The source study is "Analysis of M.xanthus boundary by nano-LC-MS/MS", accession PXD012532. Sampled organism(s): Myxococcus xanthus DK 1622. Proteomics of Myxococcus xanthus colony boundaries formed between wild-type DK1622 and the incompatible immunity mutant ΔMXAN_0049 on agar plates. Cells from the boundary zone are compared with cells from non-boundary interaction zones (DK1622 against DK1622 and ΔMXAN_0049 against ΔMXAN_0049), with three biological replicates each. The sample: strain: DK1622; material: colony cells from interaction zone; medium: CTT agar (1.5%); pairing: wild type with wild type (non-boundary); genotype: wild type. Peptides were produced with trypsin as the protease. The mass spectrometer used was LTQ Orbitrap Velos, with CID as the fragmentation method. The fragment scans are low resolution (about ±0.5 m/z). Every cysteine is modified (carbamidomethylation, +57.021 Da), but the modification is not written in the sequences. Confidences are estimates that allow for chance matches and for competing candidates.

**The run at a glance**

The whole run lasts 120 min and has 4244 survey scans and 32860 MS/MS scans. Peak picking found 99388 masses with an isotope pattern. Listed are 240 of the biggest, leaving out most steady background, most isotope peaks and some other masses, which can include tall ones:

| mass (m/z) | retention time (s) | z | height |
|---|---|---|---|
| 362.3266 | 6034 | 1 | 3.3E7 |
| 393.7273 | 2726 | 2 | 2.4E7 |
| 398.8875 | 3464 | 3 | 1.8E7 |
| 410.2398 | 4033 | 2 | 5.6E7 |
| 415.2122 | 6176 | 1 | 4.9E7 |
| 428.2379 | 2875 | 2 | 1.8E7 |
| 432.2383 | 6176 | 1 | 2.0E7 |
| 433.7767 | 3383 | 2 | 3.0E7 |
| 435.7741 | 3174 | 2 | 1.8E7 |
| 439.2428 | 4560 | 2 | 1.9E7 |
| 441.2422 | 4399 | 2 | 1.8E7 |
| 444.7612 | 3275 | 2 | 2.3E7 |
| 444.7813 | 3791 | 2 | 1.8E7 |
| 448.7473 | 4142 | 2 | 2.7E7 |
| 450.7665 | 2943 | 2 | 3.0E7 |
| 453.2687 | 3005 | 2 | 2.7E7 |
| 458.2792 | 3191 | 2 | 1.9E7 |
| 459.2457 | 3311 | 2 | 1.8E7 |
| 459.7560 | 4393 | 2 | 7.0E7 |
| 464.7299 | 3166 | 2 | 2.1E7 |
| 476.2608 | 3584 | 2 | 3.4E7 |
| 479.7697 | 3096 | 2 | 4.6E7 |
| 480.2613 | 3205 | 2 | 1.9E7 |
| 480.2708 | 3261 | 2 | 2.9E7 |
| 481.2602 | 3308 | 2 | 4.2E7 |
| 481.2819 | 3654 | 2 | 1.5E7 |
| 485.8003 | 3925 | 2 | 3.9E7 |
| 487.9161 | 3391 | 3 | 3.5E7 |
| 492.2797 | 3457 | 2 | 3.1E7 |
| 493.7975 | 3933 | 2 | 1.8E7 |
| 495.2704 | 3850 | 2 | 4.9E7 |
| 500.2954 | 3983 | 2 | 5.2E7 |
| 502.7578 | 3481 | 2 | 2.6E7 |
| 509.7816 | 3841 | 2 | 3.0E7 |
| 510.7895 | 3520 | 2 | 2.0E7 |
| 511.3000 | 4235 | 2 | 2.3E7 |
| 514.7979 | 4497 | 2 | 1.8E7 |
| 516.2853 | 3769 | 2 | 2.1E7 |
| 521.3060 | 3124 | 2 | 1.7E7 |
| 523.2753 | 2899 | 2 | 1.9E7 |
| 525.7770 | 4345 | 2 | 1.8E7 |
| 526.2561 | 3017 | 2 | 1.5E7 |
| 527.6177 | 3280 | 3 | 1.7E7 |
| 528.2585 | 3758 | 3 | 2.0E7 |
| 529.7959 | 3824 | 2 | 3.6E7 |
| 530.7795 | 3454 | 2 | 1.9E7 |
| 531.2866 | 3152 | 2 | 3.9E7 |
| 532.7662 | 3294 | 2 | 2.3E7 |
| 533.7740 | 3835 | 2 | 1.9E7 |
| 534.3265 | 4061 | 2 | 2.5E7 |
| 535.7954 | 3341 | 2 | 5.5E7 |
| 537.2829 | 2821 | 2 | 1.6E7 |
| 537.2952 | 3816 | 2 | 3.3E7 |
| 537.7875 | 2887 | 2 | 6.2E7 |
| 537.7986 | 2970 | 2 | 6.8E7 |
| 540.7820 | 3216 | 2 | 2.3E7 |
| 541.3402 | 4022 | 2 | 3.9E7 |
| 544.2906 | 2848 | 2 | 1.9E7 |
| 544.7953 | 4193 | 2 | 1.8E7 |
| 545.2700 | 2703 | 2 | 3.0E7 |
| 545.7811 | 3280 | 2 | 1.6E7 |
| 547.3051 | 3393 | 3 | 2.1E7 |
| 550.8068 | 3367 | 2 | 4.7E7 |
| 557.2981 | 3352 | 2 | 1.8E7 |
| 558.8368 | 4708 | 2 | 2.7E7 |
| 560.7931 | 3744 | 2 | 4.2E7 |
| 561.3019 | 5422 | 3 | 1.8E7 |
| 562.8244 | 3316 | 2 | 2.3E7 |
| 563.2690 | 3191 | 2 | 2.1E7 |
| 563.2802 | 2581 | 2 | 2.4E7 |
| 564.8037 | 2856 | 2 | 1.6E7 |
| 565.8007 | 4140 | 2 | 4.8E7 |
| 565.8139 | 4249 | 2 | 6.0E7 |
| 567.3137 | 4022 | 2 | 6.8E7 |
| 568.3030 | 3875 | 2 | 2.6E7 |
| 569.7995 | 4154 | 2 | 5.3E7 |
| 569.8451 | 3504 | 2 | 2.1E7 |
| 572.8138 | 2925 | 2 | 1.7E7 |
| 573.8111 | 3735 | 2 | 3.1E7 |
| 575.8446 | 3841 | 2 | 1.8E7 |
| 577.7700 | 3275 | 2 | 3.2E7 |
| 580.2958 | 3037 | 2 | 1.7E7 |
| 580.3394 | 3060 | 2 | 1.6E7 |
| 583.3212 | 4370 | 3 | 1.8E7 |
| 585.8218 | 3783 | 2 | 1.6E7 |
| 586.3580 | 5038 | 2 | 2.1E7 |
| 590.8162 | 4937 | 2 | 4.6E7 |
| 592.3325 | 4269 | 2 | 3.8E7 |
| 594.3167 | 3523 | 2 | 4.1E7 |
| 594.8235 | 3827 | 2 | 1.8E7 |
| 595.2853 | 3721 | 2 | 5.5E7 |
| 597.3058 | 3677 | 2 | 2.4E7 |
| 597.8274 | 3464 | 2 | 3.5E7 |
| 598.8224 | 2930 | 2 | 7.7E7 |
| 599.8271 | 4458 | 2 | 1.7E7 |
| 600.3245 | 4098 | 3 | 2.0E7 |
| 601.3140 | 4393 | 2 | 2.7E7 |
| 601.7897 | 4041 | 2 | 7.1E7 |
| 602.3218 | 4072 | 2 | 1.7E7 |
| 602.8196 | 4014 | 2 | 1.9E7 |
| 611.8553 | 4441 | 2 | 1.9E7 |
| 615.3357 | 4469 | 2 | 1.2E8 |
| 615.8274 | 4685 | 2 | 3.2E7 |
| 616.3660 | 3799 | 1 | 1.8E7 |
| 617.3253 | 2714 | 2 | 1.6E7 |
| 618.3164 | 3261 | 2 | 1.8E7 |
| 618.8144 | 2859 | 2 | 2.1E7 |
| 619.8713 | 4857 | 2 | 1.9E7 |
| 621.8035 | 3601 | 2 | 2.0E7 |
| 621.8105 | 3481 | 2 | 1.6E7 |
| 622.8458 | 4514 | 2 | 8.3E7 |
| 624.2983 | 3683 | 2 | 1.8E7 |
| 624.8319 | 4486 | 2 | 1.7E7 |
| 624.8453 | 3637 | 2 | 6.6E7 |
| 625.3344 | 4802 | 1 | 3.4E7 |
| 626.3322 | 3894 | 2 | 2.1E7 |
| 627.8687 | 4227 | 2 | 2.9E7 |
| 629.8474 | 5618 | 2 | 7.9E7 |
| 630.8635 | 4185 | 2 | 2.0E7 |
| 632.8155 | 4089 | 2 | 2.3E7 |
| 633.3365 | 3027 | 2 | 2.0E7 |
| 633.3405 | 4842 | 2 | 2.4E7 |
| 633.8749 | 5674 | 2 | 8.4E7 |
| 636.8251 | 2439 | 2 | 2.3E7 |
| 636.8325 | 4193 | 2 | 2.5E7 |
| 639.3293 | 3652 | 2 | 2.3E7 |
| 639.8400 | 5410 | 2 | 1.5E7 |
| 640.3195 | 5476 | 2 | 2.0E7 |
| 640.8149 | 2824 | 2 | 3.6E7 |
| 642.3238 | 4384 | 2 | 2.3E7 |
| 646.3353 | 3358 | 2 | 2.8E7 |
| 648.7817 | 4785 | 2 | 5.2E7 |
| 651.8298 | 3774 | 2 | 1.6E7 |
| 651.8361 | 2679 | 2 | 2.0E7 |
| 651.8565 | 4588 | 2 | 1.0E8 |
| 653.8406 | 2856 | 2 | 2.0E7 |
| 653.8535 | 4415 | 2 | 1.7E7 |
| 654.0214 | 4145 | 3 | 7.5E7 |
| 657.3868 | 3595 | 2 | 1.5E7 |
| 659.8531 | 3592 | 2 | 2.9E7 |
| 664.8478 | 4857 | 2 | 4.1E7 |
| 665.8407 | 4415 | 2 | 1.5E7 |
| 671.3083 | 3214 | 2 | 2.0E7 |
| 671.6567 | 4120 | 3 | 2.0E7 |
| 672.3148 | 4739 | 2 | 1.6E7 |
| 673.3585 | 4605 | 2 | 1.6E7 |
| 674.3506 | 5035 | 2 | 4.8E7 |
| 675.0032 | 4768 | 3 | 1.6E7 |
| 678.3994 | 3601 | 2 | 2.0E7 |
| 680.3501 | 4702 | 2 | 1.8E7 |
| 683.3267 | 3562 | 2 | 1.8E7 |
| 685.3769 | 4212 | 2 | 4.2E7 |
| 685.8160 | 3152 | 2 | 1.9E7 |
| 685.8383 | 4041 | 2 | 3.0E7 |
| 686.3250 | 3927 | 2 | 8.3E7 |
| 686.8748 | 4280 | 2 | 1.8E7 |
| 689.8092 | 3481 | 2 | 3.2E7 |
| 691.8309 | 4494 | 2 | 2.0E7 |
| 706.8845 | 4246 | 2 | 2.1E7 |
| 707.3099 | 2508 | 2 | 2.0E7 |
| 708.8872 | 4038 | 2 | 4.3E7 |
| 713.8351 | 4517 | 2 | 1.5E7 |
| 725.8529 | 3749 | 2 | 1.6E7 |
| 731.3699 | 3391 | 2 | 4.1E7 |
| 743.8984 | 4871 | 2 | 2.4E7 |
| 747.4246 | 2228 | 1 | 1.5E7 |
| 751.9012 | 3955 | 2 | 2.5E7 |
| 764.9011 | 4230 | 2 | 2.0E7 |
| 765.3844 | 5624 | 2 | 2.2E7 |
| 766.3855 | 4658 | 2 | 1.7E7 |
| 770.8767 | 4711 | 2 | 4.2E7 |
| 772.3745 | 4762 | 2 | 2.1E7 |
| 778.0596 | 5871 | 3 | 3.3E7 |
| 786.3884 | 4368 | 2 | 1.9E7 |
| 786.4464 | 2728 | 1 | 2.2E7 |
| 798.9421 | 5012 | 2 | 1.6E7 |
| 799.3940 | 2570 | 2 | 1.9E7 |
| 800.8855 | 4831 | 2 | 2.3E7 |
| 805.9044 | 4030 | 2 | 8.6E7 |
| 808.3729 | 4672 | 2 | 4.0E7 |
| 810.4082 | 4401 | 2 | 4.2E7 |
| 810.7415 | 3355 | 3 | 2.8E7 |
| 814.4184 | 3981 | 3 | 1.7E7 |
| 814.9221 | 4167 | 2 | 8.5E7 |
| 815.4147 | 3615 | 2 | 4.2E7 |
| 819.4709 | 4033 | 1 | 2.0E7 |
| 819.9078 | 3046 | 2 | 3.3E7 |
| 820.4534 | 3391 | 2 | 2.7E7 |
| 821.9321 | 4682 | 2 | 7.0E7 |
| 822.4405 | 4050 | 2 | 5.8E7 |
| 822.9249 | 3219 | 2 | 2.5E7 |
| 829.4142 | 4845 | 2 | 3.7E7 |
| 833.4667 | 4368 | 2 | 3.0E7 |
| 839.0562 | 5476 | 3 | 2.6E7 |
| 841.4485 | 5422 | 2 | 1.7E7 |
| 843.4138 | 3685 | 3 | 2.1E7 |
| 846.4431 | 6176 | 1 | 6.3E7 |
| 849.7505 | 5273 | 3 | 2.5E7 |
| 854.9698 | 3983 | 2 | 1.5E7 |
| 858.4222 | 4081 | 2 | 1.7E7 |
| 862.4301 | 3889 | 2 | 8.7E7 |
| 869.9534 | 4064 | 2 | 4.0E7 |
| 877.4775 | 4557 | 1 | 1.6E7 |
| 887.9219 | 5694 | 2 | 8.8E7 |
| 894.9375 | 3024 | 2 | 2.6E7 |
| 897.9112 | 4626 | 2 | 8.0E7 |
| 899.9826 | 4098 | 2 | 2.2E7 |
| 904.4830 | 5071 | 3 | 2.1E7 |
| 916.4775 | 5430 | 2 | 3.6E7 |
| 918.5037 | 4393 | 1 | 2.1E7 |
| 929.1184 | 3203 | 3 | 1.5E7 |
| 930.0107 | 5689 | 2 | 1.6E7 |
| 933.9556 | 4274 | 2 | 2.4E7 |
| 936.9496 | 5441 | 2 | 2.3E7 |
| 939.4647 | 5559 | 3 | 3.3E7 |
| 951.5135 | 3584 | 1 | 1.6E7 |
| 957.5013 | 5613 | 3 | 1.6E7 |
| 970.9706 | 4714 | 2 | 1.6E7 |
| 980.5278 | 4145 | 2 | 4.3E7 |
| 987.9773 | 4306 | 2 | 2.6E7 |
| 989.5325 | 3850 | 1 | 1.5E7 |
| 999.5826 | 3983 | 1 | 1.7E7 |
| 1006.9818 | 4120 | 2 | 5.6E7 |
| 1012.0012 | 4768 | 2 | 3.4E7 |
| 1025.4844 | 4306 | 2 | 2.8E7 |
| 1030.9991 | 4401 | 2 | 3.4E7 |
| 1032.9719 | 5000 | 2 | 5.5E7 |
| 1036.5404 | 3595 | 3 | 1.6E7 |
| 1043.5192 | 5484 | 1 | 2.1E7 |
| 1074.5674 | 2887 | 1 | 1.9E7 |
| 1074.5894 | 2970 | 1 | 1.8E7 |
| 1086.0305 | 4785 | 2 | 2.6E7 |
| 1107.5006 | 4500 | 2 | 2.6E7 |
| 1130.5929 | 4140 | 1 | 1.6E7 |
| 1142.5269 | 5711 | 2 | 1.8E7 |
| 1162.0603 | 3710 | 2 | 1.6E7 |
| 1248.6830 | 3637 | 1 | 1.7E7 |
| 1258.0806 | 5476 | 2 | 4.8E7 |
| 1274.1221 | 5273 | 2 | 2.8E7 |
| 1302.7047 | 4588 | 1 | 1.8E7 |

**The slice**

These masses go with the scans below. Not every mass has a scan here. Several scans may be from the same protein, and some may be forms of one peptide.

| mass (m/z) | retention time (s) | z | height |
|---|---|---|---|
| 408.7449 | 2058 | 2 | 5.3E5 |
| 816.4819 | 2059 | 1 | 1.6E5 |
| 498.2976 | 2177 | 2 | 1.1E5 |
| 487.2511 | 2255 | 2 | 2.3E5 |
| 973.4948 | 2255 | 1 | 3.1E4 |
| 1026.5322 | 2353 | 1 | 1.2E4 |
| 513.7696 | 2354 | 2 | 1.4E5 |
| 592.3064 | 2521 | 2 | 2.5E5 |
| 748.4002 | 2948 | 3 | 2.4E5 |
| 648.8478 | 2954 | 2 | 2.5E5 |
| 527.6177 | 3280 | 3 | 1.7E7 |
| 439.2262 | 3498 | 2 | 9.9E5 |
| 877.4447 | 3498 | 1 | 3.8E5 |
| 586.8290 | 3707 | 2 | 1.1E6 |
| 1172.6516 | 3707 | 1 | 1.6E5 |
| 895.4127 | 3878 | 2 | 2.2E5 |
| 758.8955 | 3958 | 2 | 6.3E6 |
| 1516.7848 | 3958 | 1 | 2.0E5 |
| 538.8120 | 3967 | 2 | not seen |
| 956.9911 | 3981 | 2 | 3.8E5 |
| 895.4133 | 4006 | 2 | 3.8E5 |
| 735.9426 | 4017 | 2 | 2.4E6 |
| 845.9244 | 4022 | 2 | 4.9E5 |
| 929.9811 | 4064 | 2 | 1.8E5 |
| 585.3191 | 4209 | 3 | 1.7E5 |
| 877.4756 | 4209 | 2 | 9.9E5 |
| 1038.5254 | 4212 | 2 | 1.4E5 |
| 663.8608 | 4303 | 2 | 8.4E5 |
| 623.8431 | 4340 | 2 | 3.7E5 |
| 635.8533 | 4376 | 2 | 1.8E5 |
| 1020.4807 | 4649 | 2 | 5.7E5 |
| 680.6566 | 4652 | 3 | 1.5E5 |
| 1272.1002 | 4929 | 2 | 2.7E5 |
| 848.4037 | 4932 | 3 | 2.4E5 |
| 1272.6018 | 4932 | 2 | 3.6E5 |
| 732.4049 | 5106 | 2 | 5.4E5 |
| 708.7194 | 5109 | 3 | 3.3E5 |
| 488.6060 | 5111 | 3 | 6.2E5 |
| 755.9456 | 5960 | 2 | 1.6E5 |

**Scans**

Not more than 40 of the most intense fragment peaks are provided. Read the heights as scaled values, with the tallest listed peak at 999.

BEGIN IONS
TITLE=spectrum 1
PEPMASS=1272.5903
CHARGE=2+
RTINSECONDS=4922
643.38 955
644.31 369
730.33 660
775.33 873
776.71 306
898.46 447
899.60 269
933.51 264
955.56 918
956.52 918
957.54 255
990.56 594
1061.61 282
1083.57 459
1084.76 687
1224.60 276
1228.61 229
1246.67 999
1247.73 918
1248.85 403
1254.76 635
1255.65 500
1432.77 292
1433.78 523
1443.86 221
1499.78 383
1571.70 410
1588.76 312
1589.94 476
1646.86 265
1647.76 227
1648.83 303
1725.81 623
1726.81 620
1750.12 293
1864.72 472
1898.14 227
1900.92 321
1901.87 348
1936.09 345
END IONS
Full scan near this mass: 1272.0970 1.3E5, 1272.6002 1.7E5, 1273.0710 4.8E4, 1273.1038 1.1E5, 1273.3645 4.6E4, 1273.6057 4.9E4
Sequences that fit:
- QGLDAYGNPEGSMYAGGTPLFNER [good]
- FGLYQADTNTWYQGPASPANVSR with an M+1 precursor [speculative]
Matched peaks (top candidate): y6 (775.33) | y8 (933.51) | y9 (990.56) | y10 (1061.61) | y11 (1224.60) | y14 (1499.78) | y16 (1725.81) | b9-H2O (898.46) | b9-H2O isotope (899.60) | y16 isotope (1726.81)

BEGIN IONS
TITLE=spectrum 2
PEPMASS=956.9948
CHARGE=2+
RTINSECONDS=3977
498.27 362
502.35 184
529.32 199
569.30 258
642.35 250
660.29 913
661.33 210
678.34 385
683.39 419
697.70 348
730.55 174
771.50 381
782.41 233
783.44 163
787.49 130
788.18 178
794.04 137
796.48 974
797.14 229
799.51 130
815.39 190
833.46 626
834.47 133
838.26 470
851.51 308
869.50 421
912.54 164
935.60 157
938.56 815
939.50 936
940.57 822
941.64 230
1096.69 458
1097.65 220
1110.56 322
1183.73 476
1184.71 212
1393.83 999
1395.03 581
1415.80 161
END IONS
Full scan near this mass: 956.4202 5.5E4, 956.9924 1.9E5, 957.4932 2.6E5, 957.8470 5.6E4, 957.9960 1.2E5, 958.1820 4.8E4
Sequences that fit:
- YGTPTPLSGVASVNAPEPR [firm]
Matched peaks: y4 (498.27) | y5 (569.30) | y6 (683.39) | y7 (782.41) | y8 (869.50) | y9 (940.57) | y11 (1096.69) | y12 (1183.73) | y14 (1393.83) | y14++ (697.70) | y16++ (796.48) | b7 (730.55) | b15 (1415.80) | y8-H2O (851.51) | y16-H2O++ (787.49) | b5-H2O (502.35) | b8-H2O (799.51) | y9 isotope (941.64) | y11 isotope (1097.65) | y12 isotope (1184.71)

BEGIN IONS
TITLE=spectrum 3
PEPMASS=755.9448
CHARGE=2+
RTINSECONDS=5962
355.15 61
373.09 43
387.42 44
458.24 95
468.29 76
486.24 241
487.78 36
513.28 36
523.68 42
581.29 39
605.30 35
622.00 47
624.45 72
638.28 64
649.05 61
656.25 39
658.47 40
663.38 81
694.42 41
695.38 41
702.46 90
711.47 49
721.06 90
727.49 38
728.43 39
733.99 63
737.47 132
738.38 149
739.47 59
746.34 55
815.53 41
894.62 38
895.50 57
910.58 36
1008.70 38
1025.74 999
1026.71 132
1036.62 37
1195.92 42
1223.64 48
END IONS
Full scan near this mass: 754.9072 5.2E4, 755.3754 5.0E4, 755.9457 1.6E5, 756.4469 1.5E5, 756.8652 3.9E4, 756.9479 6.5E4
Sequences that fit:
- DVTGLPLLTEALLR [firm]
Matched peaks: y6 (702.46) | y7 (815.53) | y9 (1025.74) | y9++ (513.28) | y12++ (649.05) | b4 (373.09) | b5 (486.24) | b12 (1223.64) | y9-NH3 (1008.70) | b4-H2O (355.15) | b5-H2O (468.29) | a5 (458.24) | y9 isotope (1026.71)

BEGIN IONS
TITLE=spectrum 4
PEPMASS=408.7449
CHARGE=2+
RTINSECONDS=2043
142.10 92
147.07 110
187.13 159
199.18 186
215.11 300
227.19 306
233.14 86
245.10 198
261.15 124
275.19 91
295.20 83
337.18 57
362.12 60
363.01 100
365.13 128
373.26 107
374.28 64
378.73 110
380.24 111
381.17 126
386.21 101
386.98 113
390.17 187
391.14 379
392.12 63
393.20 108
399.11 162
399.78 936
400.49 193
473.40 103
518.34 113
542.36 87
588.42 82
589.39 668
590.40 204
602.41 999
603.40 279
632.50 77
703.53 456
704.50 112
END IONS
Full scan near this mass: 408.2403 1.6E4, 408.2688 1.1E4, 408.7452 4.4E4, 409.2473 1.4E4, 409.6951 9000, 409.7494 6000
Sequences that fit:
- ITEVVQK [firm]
Matched peaks: y1 (147.07) | y2 (275.19) | y4 (473.40) | y5 (602.41) | y6 (703.53) | b2 (215.11) | b5 (542.36) | a2 (187.13) | parent-H2O++ (399.78) | y5 isotope (603.40) | y6 isotope (704.50)

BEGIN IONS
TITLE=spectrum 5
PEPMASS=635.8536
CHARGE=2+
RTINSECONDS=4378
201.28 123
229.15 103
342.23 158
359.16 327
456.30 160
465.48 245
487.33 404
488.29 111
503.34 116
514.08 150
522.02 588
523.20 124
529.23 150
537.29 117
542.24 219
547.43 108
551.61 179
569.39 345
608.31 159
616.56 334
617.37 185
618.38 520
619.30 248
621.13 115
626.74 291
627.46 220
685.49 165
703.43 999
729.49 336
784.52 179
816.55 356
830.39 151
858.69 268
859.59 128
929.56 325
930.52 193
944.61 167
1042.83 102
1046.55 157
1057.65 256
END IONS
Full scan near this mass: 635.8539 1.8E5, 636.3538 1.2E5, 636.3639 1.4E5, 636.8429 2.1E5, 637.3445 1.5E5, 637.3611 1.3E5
Sequences that fit:
- DILAELEKPSR [firm]
Matched peaks: y3 (359.16) | y4 (487.33) | y5 (616.56) | y6 (729.49) | y7 (858.69) | y8 (929.56) | y8++ (465.48) | y9 (1042.83) | y9++ (522.02) | b2 (229.15) | b3 (342.23) | b5 (542.24) | b7 (784.52) | a2 (201.28) | parent-H2O++ (626.74) | y4 isotope (488.29) | y7 isotope (859.59) | y8 isotope (930.52)

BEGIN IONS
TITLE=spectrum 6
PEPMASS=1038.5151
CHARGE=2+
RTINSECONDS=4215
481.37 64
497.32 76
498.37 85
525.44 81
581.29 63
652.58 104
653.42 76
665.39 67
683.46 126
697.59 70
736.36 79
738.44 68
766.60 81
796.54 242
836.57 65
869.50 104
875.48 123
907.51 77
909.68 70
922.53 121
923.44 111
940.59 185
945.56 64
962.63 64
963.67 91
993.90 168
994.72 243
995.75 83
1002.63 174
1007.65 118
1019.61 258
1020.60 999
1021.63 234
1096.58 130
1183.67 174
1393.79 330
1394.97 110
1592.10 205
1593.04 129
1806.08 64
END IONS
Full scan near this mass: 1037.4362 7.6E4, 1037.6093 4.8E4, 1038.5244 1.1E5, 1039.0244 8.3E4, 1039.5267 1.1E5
Compared with scan 2, this peptide measures about 163.04 Da heavier. Recurring here: that scan's y4, y8, y9, y11, y12, y14, y14++ and y16++.
Sequences that fit:
- YYGTPTPLSGVASVNAPEPR [good]
Matched peaks: y4 (498.37) | y8 (869.50) | y9 (940.59) | y11 (1096.58) | y12 (1183.67) | y14 (1393.79) | y14++ (697.59) | y16 (1592.10) | y16++ (796.54) | y4-NH3 (481.37) | y9-H2O (922.53) | b8-H2O (875.48) | b9-H2O (962.63) | b10-H2O (1019.61) | b10-NH3 (1020.60) | y6 or b6 (683.46) | y14 isotope (1394.97) | y16 isotope (1593.04)

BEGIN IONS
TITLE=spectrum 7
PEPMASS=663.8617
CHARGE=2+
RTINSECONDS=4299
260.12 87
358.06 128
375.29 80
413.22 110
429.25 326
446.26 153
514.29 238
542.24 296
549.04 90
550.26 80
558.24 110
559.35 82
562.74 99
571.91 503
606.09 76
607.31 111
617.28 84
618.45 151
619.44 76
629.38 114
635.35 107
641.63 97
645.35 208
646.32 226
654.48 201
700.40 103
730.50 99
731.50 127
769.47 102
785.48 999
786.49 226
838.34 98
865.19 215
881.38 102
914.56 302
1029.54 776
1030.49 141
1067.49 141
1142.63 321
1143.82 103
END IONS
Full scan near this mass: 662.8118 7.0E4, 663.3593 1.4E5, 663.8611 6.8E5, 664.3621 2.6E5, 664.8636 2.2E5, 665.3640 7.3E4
Sequences that fit:
- IAIDEPEIADIK [firm]
Matched peaks: y2 (260.12) | y3 (375.29) | y4 (446.26) | y5 (559.35) | y7 (785.48) | y8 (914.56) | y9 (1029.54) | y10 (1142.63) | y10++ (571.91) | y11++ (607.31) | b4 (413.22) | b5 (542.24) | b8 (881.38) | b10 (1067.49) | y4-NH3 (429.25) | a5 (514.29) | y7 isotope (786.49) | y9 isotope (1030.49) | y10 isotope (1143.82)

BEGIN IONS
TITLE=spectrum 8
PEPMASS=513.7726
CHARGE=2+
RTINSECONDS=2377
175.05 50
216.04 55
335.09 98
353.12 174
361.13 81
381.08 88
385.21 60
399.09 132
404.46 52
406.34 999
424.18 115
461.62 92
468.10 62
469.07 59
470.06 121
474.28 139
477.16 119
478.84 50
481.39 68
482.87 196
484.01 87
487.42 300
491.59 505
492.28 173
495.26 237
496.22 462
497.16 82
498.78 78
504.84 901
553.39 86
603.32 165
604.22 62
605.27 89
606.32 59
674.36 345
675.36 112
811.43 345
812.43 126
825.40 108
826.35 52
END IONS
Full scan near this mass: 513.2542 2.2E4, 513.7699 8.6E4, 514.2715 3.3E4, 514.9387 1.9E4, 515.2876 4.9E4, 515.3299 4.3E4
Sequences that fit:
- SQHAEISVR [firm]
Matched peaks: y1 (175.05) | y3 (361.13) | y4 (474.28) | y5 (603.32) | y6 (674.36) | y7 (811.43) | y7++ (406.34) | b2 (216.04) | b3 (353.12) | b4 (424.18) | b3-H2O (335.09) | parent-H2O++ (504.84) | y5 isotope (604.22) | y6 isotope (675.36) | y7 isotope (812.43)

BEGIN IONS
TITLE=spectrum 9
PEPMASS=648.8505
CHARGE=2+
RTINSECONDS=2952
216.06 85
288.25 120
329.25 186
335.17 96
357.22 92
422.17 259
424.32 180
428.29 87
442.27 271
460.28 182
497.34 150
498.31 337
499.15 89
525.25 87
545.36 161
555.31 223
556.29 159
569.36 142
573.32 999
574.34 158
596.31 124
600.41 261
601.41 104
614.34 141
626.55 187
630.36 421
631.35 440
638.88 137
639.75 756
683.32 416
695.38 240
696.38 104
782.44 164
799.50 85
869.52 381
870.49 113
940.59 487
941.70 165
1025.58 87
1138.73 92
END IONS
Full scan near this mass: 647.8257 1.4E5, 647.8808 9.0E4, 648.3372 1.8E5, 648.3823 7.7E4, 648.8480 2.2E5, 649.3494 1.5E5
Compared with scan 2, the neutral mass is about 616.29 Da lighter. Recurring here: scan 2's y4, y5, y6, y7, y8 and y9. Shifted by that mass: that scan's b15 to 799.50 (b9 here).
Sequences that fit:
- LSGVASVNAPEPR [firm]
Matched peaks: y4 (498.31) | y5 (569.36) | y6 (683.32) | y7 (782.44) | y8 (869.52) | y9 (940.59) | b4 (357.22) | b5 (428.29) | b7 (614.34) | b9 (799.50) | b11 (1025.58) | b6-H2O (497.34) | b7-H2O (596.31) | a4 (329.25) | parent-H2O++ (639.75) | y4 isotope (499.15) | y8 isotope (870.49) | y9 isotope (941.70)

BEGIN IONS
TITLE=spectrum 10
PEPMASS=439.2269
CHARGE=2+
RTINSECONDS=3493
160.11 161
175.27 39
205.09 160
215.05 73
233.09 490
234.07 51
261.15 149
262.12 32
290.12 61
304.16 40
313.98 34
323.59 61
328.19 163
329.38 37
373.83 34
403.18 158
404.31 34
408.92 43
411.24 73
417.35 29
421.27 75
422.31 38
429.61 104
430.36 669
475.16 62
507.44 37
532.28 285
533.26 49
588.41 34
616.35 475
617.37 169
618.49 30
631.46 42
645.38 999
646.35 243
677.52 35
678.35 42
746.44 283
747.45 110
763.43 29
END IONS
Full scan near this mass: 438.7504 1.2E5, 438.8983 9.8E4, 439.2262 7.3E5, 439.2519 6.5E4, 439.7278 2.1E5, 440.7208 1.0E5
Sequences that fit:
- MTLELDR [firm]
Matched peaks: y2 (290.12) | y3 (403.18) | y4 (532.28) | y5 (645.38) | y6 (746.44) | y6++ (373.83) | b2 (233.09) | b4 (475.16) | b5 (588.41) | b2-H2O (215.05) | b3-H2O (328.19) | a2 (205.09) | parent-H2O++ (430.36) | y3 isotope (404.31) | y4 isotope (533.26) | y5 isotope (646.35) | y6 isotope (747.45)

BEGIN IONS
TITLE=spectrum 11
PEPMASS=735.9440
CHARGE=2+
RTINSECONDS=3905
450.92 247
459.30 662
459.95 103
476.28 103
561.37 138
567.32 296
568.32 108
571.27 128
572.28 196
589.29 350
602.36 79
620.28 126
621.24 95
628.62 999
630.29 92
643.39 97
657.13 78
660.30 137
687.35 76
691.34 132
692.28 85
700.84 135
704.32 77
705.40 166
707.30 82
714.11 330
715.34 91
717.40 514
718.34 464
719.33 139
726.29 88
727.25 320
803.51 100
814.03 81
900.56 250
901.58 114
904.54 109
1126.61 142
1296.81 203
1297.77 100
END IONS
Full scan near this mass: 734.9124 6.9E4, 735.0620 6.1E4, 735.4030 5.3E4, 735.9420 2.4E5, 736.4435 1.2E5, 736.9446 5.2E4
Sequences that fit:
- TTVRKAIENLVAR [tentative]
Matched peaks: y5 (572.28) | b6 (657.13) | b10 (1126.61) | b12 (1296.81) | parent-H2O++ (727.25) | b12 isotope (1297.77)

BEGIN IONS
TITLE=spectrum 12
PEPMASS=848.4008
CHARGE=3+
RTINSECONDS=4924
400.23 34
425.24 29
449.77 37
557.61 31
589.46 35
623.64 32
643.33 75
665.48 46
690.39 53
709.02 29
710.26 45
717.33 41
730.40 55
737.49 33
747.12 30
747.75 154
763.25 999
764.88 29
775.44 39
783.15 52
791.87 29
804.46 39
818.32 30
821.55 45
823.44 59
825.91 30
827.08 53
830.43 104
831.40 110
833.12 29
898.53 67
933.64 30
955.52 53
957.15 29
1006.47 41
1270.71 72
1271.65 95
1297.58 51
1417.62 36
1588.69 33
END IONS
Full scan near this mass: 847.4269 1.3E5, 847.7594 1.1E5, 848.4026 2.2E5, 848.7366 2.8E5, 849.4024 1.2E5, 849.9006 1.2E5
Sequences that fit:
- FGLYQADTNTWYQGPASPANVSR [good]
Matched peaks: y6 (643.33) | y7 (730.40) | y9 (898.53) | y9++ (449.77) | y10 (955.52) | y13++ (717.33) | b11 (1297.58) | b13 (1588.69) | b14++ (823.44)

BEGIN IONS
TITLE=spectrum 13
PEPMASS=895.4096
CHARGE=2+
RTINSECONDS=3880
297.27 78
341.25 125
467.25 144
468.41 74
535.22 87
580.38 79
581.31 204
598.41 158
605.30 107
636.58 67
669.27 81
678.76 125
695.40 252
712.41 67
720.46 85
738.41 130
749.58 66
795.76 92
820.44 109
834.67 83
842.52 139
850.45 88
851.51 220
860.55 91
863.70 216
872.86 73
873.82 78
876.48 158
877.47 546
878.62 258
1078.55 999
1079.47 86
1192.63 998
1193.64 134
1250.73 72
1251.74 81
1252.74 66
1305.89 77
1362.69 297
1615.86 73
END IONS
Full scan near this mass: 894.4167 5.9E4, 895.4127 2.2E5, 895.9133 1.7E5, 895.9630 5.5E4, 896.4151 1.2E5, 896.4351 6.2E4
Sequences that fit:
- EANLGINPM[+15.9949]NDGEMIR [good]
Matched peaks: y5 (605.30) | y6 (720.46) | y9 (1078.55) | y10 (1192.63) | y12 (1362.69) | y13++ (738.41) | y14++ (795.76) | b6 (598.41) | b7 (712.41) | b15 (1615.86) | b3-H2O (297.27) | b5-H2O (467.25) | b6-H2O (580.38) | b6-NH3 (581.31) | b7-NH3 (695.40) | y9 isotope (1079.47) | y10 isotope (1193.64)

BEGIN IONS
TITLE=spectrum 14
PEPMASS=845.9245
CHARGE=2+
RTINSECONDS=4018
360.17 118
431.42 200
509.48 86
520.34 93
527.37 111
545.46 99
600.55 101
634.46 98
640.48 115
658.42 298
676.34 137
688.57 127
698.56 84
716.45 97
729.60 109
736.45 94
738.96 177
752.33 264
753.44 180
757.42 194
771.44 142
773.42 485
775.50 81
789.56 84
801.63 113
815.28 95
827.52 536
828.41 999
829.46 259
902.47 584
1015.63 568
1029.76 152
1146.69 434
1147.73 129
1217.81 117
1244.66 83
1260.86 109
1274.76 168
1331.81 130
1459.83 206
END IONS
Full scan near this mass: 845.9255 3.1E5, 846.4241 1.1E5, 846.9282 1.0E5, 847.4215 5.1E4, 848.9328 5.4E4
Sequences that fit:
- ITTTGAMLEDNLAQGR [firm]
Matched peaks: y3 (360.17) | y4 (431.42) | y7 (773.42) | y8 (902.47) | y9 (1015.63) | y10 (1146.69) | y11 (1217.81) | y12 (1274.76) | y13++ (688.57) | y14++ (738.96) | b6 (545.46) | b7 (676.34) | b8 (789.56) | b12 (1260.86) | b13 (1331.81) | b14 (1459.83) | y6-H2O (640.48) | y11-H2O++ (600.55) | b8-H2O (771.44) | b6-H2O or y5-NH3 (527.37) | y6 or b7-H2O (658.42)

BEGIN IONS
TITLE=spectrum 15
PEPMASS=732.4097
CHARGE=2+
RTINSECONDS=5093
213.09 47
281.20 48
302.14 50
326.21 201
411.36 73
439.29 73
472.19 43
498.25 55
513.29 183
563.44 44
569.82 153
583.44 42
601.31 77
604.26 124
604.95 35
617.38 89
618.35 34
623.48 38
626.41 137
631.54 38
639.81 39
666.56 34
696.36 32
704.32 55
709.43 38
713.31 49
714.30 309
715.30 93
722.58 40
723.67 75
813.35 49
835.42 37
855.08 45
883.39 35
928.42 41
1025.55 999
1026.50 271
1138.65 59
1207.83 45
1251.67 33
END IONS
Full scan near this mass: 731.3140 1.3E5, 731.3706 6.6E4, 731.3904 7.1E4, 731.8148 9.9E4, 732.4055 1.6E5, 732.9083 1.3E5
Sequences that fit:
- VLLLPDVLECHR [firm]
Matched peaks: y3 (472.19) | y4 (601.31) | y5 (714.30) | y6 (813.35) | y7 (928.42) | y8 (1025.55) | y8++ (513.29) | y9 (1138.65) | y9++ (569.82) | y10 (1251.67) | y10++ (626.41) | b2 (213.09) | b3 (326.21) | b4 (439.29) | y5-H2O (696.36) | y10-H2O++ (617.38) | a4 (411.36) | a6 (623.48) | y5 isotope (715.30) | y8 isotope (1026.50)

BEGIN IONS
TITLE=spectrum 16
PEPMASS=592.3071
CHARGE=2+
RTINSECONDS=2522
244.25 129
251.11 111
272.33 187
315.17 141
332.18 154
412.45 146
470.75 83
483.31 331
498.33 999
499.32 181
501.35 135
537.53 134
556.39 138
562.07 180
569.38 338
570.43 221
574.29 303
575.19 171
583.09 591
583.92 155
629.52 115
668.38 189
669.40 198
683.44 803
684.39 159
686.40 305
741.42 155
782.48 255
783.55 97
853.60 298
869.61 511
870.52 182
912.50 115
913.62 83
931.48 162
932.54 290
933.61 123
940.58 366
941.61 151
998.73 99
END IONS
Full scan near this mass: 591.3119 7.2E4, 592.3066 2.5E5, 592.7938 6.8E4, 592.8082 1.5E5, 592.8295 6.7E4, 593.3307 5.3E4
Compared with scan 9, the neutral mass is about 113.09 Da lighter. Recurring here: that scan's y4, y5, y6, y7, y8 and y9. Moved by the same mass: that scan's b4 to 244.25 (b3 here), b5 to 315.17 (b4 here), b7 to 501.35 (b6 here), b9 to 686.40 (b8 here), b11 to 912.50 (b10 here).
Sequences that fit:
- SGVASVNAPEPR [firm]
Matched peaks: y2 (272.33) | y4 (498.33) | y5 (569.38) | y6 (683.44) | y7 (782.48) | y8 (869.61) | y9 (940.58) | y9++ (470.75) | b3 (244.25) | b4 (315.17) | b6 (501.35) | b8 (686.40) | b10 (912.50) | b6-H2O (483.31) | b8-H2O (668.38) | b8-NH3 (669.40) | parent-H2O++ (583.09) | y4 isotope (499.32) | y6 isotope (684.39) | y8 isotope (870.52) | b10 isotope (913.62) | y9 isotope (941.61)

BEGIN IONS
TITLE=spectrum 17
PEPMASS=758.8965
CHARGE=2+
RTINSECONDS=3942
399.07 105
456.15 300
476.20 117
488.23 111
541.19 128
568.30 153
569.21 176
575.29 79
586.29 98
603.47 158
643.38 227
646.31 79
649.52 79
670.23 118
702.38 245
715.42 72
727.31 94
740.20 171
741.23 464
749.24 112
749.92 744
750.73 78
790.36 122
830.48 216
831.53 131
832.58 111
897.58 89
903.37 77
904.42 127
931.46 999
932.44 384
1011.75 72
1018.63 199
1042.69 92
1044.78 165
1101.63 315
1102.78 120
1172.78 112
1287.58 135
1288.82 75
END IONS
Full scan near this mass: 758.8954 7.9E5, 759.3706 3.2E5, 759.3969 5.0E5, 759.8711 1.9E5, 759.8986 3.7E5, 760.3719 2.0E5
Sequences that fit:
- QTDAGITQVDEIVK [firm]
Matched peaks: y4 (488.23) | y5 (603.47) | y6 (702.38) | y7 (830.48) | y8 (931.46) | y9 (1044.78) | y10 (1101.63) | y11 (1172.78) | y12 (1287.58) | b6 (586.29) | b4-NH3 (399.07) | b5-NH3 (456.15) | b6-H2O (568.30) | b6-NH3 (569.21) | b7-NH3 (670.23) | b9-NH3 (897.58) | parent-H2O++ (749.92) | y7 isotope (831.53) | y8 isotope (932.44) | y10 isotope (1102.78)

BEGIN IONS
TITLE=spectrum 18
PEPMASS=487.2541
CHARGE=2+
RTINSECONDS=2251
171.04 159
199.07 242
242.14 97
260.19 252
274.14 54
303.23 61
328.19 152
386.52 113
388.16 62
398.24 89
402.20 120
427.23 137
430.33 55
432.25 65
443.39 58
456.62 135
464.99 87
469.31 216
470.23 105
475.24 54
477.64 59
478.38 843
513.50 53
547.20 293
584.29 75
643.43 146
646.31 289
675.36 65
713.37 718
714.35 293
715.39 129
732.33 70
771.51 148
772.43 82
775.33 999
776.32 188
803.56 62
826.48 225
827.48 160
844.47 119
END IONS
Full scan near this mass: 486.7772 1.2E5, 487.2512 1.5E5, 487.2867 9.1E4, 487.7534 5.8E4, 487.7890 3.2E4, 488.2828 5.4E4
Sequences that fit:
- VVEVDEAGR [firm]
Matched peaks: y3 (303.23) | y4 (432.25) | y5 (547.20) | y5++ (274.14) | y6 (646.31) | y7 (775.33) | y7++ (388.16) | b2 (199.07) | b3 (328.19) | b4 (427.23) | a2 (171.04) | parent-H2O++ (478.38) | y7 isotope (776.32)

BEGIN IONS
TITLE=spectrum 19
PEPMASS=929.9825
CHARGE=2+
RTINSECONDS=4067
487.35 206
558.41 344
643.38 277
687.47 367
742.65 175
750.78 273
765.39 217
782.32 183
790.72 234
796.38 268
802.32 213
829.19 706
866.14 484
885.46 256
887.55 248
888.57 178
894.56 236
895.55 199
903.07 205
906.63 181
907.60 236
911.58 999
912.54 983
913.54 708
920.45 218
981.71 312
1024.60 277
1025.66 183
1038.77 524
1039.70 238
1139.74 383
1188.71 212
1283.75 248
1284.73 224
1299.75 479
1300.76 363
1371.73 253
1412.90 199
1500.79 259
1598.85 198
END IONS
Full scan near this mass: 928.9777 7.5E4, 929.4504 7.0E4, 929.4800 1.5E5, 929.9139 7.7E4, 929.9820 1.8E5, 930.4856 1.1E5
Sequences that fit:
- SIGVGQYQHDVDQGLLK with an M+2 precursor [good]
Matched peaks: y5 (558.41) | y8 (887.55) | y9 (1024.60) | y13 (1500.79) | y15++ (829.19) | y16++ (885.46) | b12 (1299.75) | b7-H2O (687.47) | y8 isotope (888.57) | y9 isotope (1025.66) | b12 isotope (1300.76)

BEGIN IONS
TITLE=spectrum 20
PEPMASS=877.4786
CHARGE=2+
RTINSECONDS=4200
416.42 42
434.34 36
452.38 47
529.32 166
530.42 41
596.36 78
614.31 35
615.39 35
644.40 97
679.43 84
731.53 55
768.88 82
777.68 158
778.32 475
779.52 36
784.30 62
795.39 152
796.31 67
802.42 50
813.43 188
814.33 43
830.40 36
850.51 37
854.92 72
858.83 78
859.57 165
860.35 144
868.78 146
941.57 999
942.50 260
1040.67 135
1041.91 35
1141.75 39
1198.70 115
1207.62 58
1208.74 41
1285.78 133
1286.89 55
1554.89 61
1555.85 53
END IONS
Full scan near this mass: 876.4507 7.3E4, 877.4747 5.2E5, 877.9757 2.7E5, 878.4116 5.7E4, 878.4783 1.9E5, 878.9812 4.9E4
Sequences that fit:
- QAPTASGTVPTVDLGLAR [firm]
Matched peaks: y4 (416.42) | y5 (529.32) | y6 (644.40) | y9 (941.57) | y10 (1040.67) | y11 (1141.75) | y12 (1198.70) | y13 (1285.78) | y16 (1554.89) | y16++ (778.32) | b9 (813.43) | y16-H2O++ (768.88) | b5-NH3 (452.38) | b7-NH3 (596.36) | b9-H2O (795.39) | b13-H2O (1207.62) | parent-H2O++ (868.78) | y5 isotope (530.42) | b9-H2O isotope (796.31) | b9 isotope (814.33) | y9 isotope (942.50) | y13 isotope (1286.89) | y16 isotope (1555.85)

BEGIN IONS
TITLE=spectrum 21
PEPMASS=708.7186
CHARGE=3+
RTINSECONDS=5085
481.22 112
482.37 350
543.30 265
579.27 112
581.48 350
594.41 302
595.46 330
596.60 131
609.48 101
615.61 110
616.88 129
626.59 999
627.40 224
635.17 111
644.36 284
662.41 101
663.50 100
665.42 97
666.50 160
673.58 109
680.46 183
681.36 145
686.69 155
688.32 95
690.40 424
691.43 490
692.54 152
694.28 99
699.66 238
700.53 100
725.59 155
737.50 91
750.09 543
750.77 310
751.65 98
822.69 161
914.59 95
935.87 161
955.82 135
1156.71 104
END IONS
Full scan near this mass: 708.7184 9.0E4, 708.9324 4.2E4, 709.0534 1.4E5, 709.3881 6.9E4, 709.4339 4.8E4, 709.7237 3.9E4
Sequences that fit:
- LNARPDLTLYELVPPEGAR [tentative]
Matched peaks: y6 (626.59) | y7 (725.59) | b10++ (579.27) | b13++ (750.09) | b12-H2O++ (691.43) | y16+++ or y6-NH3 (609.48) | y6 isotope (627.40)

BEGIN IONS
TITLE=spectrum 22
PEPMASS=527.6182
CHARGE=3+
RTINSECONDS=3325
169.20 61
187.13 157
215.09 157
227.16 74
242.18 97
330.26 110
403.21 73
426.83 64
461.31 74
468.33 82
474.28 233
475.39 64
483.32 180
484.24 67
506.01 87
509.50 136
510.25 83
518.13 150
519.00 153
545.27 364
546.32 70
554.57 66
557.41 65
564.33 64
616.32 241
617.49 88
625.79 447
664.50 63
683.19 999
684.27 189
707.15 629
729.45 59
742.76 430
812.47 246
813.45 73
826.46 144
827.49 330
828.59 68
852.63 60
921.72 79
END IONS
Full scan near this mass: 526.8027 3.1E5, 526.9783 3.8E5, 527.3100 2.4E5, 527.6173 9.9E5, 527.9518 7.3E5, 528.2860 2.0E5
Sequences that fit: unknown

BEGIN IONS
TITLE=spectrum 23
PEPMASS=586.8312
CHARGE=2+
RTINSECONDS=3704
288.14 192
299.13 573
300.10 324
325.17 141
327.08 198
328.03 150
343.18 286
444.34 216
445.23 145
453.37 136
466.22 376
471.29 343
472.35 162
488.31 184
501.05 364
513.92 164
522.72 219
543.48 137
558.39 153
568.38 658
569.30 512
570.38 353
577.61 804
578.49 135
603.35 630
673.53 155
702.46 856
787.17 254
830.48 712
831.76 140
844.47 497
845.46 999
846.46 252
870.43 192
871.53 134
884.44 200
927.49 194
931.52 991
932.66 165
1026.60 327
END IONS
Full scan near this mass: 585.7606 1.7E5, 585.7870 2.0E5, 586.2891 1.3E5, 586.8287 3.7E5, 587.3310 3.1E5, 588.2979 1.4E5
Against scan 17, the neutral mass is about 344.13 Da lighter. Recurring here: scan 17's y4, y5, y6, y7 and y8.
Sequences that fit:
- AGITQVDEIVK [firm]
Matched peaks: y4 (488.31) | y5 (603.35) | y6 (702.46) | y7 (830.48) | y8 (931.52) | y8++ (466.22) | b4 (343.18) | b5 (471.29) | b9 (927.49) | b10 (1026.60) | b4-H2O (325.17) | parent-H2O++ (577.61) | y8 isotope (932.66)

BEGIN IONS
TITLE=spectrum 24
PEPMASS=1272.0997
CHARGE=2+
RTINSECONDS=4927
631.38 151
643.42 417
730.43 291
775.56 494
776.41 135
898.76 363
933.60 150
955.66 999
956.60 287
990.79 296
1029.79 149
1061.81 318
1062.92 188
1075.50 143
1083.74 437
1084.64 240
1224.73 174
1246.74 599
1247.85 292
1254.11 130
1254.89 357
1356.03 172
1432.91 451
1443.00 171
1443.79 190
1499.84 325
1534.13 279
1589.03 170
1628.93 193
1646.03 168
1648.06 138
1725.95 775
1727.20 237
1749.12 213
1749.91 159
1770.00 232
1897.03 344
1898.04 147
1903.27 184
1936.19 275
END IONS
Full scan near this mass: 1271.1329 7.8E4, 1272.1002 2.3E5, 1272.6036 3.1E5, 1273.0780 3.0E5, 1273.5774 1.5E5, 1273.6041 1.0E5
The same neutral mass as scan 12, at another charge and at about the same time. Shared peaks include that scan's b13, y6, y7, y9 and y10.
Sequences that fit:
- FGLYQADTNTWYQGPASPANVSR [good]
Matched peaks: y6 (643.42) | y7 (730.43) | y9 (898.76) | y10 (955.66) | y11 (1083.74) | y12 (1246.74) | y13 (1432.91) | y14 (1534.13) | y15 (1648.06) | y16 (1749.12) | b13 (1589.03) | b14 (1646.03) | b12-H2O (1443.00) | b12-NH3 (1443.79) | b14-NH3 (1628.93) | b15-NH3 (1725.95) | y10 isotope (956.60) | y11 isotope (1084.64) | y12 isotope (1247.85)

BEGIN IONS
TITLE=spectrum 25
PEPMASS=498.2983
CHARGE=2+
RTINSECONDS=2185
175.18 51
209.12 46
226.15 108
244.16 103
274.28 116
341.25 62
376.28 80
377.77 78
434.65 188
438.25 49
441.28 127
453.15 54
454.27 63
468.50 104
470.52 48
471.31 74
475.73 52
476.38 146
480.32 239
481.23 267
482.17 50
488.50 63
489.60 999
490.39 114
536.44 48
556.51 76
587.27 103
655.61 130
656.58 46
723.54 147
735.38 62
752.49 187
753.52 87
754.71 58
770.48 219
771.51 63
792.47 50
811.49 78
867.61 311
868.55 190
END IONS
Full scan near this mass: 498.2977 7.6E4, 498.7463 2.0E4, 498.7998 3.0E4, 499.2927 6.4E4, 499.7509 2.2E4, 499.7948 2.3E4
Sequences that fit:
- KPDAIVQPK [firm]
Matched peaks: y2 (244.16) | y4 (471.31) | y6 (655.61) | y7 (770.48) | y8 (867.61) | b2 (226.15) | b3 (341.25) | b7 (752.49) | y4-NH3 (454.27) | b2-NH3 (209.12) | b7-NH3 (735.38) | parent-H2O++ (489.60) | y6 isotope (656.58) | b7 isotope (753.52) | y7 isotope (771.51) | y8 isotope (868.55)

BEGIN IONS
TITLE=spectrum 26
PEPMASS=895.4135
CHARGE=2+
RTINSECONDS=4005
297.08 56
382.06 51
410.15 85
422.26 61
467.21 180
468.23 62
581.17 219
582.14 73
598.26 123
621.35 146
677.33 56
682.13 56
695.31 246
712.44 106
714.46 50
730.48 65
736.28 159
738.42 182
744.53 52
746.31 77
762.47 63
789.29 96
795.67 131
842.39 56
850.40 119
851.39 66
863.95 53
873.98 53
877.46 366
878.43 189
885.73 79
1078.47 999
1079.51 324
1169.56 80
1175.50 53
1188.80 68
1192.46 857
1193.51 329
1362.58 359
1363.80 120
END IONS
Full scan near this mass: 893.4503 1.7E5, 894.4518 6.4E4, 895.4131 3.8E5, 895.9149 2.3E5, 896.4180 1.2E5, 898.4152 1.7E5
The same precursor as scan 13, but 2 min later. A modification may sit on another residue here, which would move the fragments between the two sites. Shared peaks include that scan's b6, b7, y9, y10, y12, y13++ and y14++.
Sequences that fit:
- EANLGINPMNDGEM[+15.9949]IR [firm]
Matched peaks: y5 (621.35) | y6 (736.28) | y7 (850.40) | y9 (1078.47) | y10 (1192.46) | y12 (1362.58) | y13++ (738.42) | y14++ (795.67) | b6 (598.26) | b7 (712.44) | b11 (1169.56) | y10-NH3 (1175.50) | b3-H2O (297.08) | b4-H2O (410.15) | b5-H2O (467.21) | b6-NH3 (581.17) | b7-NH3 (695.31) | b6-NH3 isotope (582.14) | y7 isotope (851.39) | y9 isotope (1079.51) | y10 isotope (1193.51)

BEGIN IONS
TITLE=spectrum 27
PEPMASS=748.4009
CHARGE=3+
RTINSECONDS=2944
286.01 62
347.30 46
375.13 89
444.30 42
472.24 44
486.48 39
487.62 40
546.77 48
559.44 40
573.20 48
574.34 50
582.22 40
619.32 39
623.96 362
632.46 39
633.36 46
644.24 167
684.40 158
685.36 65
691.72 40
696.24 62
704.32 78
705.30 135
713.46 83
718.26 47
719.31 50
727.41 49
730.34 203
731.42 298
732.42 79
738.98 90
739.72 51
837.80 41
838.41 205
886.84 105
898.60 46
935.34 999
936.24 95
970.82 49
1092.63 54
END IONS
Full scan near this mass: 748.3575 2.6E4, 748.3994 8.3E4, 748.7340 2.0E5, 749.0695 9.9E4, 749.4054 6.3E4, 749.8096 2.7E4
Sequences that fit:
- ATMAPPPPPPPPPPPPASSSKPK [good]
Matched peaks: y6 (633.36) | y7 (704.32) | y9 (898.60) | y11 (1092.63) | y11++ (546.77) | y13++ (644.24) | y17++ (838.41) | y18++ (886.84) | y19++ (935.34) | y19+++ (623.96) | y20++ (970.82) | b4 (375.13) | b5 (472.24) | b3-H2O (286.01)

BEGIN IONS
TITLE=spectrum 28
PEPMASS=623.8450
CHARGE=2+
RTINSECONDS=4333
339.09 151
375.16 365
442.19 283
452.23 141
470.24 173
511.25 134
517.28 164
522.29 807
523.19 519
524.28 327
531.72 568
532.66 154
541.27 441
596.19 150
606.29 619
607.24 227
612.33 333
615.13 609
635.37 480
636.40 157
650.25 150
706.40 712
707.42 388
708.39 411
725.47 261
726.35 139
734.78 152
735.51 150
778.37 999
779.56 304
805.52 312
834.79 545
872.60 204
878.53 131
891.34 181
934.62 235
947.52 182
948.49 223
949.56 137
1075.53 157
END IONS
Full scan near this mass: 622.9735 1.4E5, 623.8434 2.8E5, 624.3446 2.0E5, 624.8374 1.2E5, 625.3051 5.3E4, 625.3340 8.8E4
Sequences that fit:
- LAQEVALFAER [firm]
Matched peaks: y3 (375.16) | y4 (522.29) | y5 (635.37) | y6 (706.40) | y7 (805.52) | y8 (934.62) | y9++ (531.72) | b4 (442.19) | b5 (541.27) | b6 (612.33) | b7 (725.47) | b8 (872.60) | b7-NH3 (708.39) | parent-H2O++ (615.13) | y5 isotope (636.40) | y6 isotope (707.42) | b7 isotope (726.35)

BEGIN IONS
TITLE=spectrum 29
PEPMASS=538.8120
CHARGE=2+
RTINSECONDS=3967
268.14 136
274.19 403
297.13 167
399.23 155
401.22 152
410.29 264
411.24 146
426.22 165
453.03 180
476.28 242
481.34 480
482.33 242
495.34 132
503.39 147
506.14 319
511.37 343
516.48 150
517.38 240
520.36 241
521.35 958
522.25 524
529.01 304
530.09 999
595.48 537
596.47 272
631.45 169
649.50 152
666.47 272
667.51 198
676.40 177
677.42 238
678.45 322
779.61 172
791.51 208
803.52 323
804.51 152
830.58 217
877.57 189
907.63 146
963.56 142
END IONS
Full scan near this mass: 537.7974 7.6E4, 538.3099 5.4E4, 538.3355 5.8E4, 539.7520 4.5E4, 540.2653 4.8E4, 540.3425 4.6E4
Sequences that fit:
- AKDILFDVR [speculative]
- LGLAREYVR [speculative]
Matched peaks (top candidate): y2 (274.19) | y5 (649.50) | y7 (877.57) | y8++ (503.39) | b7 (803.52) | y5-H2O (631.45) | b3-H2O (297.13) | b4-H2O (410.29) | parent-H2O++ (530.09) | b7 isotope (804.51)

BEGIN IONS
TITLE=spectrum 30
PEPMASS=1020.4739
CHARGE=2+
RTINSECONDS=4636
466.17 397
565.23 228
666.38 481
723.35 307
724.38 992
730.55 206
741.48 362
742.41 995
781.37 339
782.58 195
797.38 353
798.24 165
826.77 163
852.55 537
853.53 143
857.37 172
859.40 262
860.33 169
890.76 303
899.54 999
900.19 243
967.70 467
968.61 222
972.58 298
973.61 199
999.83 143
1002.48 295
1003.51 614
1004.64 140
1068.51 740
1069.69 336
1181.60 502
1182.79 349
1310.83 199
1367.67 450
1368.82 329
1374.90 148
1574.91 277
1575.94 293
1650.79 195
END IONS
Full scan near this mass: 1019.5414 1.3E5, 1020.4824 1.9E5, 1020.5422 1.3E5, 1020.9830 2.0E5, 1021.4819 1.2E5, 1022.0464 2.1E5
Sequences that fit:
- IEFGPEGELTDADTVYQR [firm]
Matched peaks: y3 (466.17) | y4 (565.23) | y5 (666.38) | y6 (781.37) | y7 (852.55) | y9 (1068.51) | y10 (1181.60) | y11 (1310.83) | y12 (1367.67) | y14++ (797.38) | y15 (1650.79) | y16++ (899.54) | b7 (730.55) | b8 (859.40) | b9 (972.58) | b15 (1574.91) | y7 isotope (853.53) | b8 isotope (860.33) | b9 isotope (973.61) | y9 isotope (1069.69) | y10 isotope (1182.79) | y12 isotope (1368.82)

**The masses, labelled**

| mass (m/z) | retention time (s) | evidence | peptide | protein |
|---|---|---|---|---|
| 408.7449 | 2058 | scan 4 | ITEVVQK | frr |
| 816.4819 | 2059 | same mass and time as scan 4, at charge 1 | ITEVVQK | frr |
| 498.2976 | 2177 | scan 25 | KPDAIVQPK | TonB protein (Q1DCB7) |
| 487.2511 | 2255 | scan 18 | VVEVDEAGR | DUF4292 domain-containing protein (Q1D3D9) |
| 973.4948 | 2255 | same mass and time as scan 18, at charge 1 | VVEVDEAGR | DUF4292 domain-containing protein (Q1D3D9) |
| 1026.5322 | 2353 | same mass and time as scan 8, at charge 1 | SQHAEISVR | YicC family protein (Q1D3A5) |
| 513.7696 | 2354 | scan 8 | SQHAEISVR | YicC family protein (Q1D3A5) |
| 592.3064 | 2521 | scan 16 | SGVASVNAPEPR | frr |
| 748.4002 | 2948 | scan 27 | ATMAPPPPPPPPPPPPASSSKPK | TonB protein (Q1DCB7) |
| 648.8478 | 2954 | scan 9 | LSGVASVNAPEPR | frr |
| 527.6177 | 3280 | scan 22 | unlabelled | - |
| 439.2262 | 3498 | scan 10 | MTLELDR | DUF4292 domain-containing protein (Q1D3D9) |
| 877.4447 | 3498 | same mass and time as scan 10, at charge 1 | MTLELDR | DUF4292 domain-containing protein (Q1D3D9) |
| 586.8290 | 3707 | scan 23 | AGITQVDEIVK | frr |
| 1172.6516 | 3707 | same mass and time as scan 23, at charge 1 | AGITQVDEIVK | frr |
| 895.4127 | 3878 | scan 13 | EANLGINPM[+15.9949]NDGEMIR | frr |
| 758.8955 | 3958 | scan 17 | QTDAGITQVDEIVK | frr |
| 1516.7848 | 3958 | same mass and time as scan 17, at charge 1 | QTDAGITQVDEIVK | frr |
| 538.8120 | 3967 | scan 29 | AKDILFDVR (only a guess) | groEL2, if the peptide is right |
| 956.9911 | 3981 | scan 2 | YGTPTPLSGVASVNAPEPR | frr |
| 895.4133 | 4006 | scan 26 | EANLGINPMNDGEM[+15.9949]IR | frr |
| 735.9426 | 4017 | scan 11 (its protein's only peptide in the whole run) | TTVRKAIENLVAR (only a guess) | Transcriptional regulator, GntR family (Q1CZ81), if the peptide is right (rests on one peptide) |
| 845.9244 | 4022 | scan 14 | ITTTGAMLEDNLAQGR | Peptidase, M19 (Membrane dipeptidase) family (Q1D7A1) |
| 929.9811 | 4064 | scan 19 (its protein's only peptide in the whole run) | SIGVGQYQHDVDQGLLK with an M+2 precursor | S1 RNA binding domain protein (Q1DCH5) (rests on one peptide) |
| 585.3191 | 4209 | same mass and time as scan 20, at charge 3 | QAPTASGTVPTVDLGLAR | YicC family protein (Q1D3A5) |
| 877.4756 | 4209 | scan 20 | QAPTASGTVPTVDLGLAR | YicC family protein (Q1D3A5) |
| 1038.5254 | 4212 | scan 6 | YYGTPTPLSGVASVNAPEPR | frr |
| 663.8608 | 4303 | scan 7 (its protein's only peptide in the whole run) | IAIDEPEIADIK | Pilus formation protein N-terminal domain-containing protein (A0AAF1D7Y8) (rests on one peptide) |
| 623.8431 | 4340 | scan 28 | LAQEVALFAER | YicC family protein (Q1D3A5) |
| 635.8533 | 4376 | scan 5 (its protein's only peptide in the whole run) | DILAELEKPSR | S1 RNA binding domain protein (Q1DCH5) (rests on one peptide) |
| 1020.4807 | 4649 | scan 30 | IEFGPEGELTDADTVYQR | DUF4292 domain-containing protein (Q1D3D9) |
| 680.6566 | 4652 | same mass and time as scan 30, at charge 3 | IEFGPEGELTDADTVYQR | DUF4292 domain-containing protein (Q1D3D9) |
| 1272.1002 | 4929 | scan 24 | FGLYQADTNTWYQGPASPANVSR | DUF4292 domain-containing protein (Q1D3D9) |
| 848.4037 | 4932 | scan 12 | FGLYQADTNTWYQGPASPANVSR | DUF4292 domain-containing protein (Q1D3D9) |
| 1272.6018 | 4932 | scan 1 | QGLDAYGNPEGSMYAGGTPLFNER | Uncharacterized protein (Q1D525) |
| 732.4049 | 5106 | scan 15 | VLLLPDVLECHR | Transcriptional regulator, AsnC family (Q1DFS8) |
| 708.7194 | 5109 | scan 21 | LNARPDLTLYELVPPEGAR (uncertain) | DUF4292 domain-containing protein (Q1D3D9), if the peptide is right |
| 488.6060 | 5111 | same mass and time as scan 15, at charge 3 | VLLLPDVLECHR | Transcriptional regulator, AsnC family (Q1DFS8) |
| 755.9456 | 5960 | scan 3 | DVTGLPLLTEALLR | Peptidase, M19 (Membrane dipeptidase) family (Q1D7A1) |

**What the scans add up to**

- Scans 2, 4, 6, 9, 13, 16, 17, 23 and 26: 8 peptides of Ribosome-recycling factor (frr, Q1D1I2). These scans cover residues 44-63, 84-99 and 156-176 of its 185 residues.
- Scans 3 and 14: 2 peptides of Peptidase, M19 (Membrane dipeptidase) family (MXAN_3273, Q1D7A1). These scans cover residues 125-140 and 316-329 of its 354 residues.
- Scans 5 and 19: 2 peptides of S1 RNA binding domain protein (MXAN_1391, Q1DCH5). These scans cover residues 457-473 and 609-619 of its 783 residues.
- Scans 8, 20 and 28: 3 peptides of YicC family protein (MXAN_4706, Q1D3A5). These scans cover residues 69-86, 206-216 and 265-273 of its 292 residues.
- Scans 10, 12, 18, 24 and 30: 4 peptides of DUF4292 domain-containing protein (MXAN_4668, Q1D3D9). These scans cover residues 21-38, 100-122, 149-155 and 251-259 of its 278 residues. Scan 21 may belong here too.
- Scans 25 and 27: 2 peptides of TonB protein (MXAN_1449, Q1DCB7). These scans cover residues 55-77 and 85-93 of its 250 residues.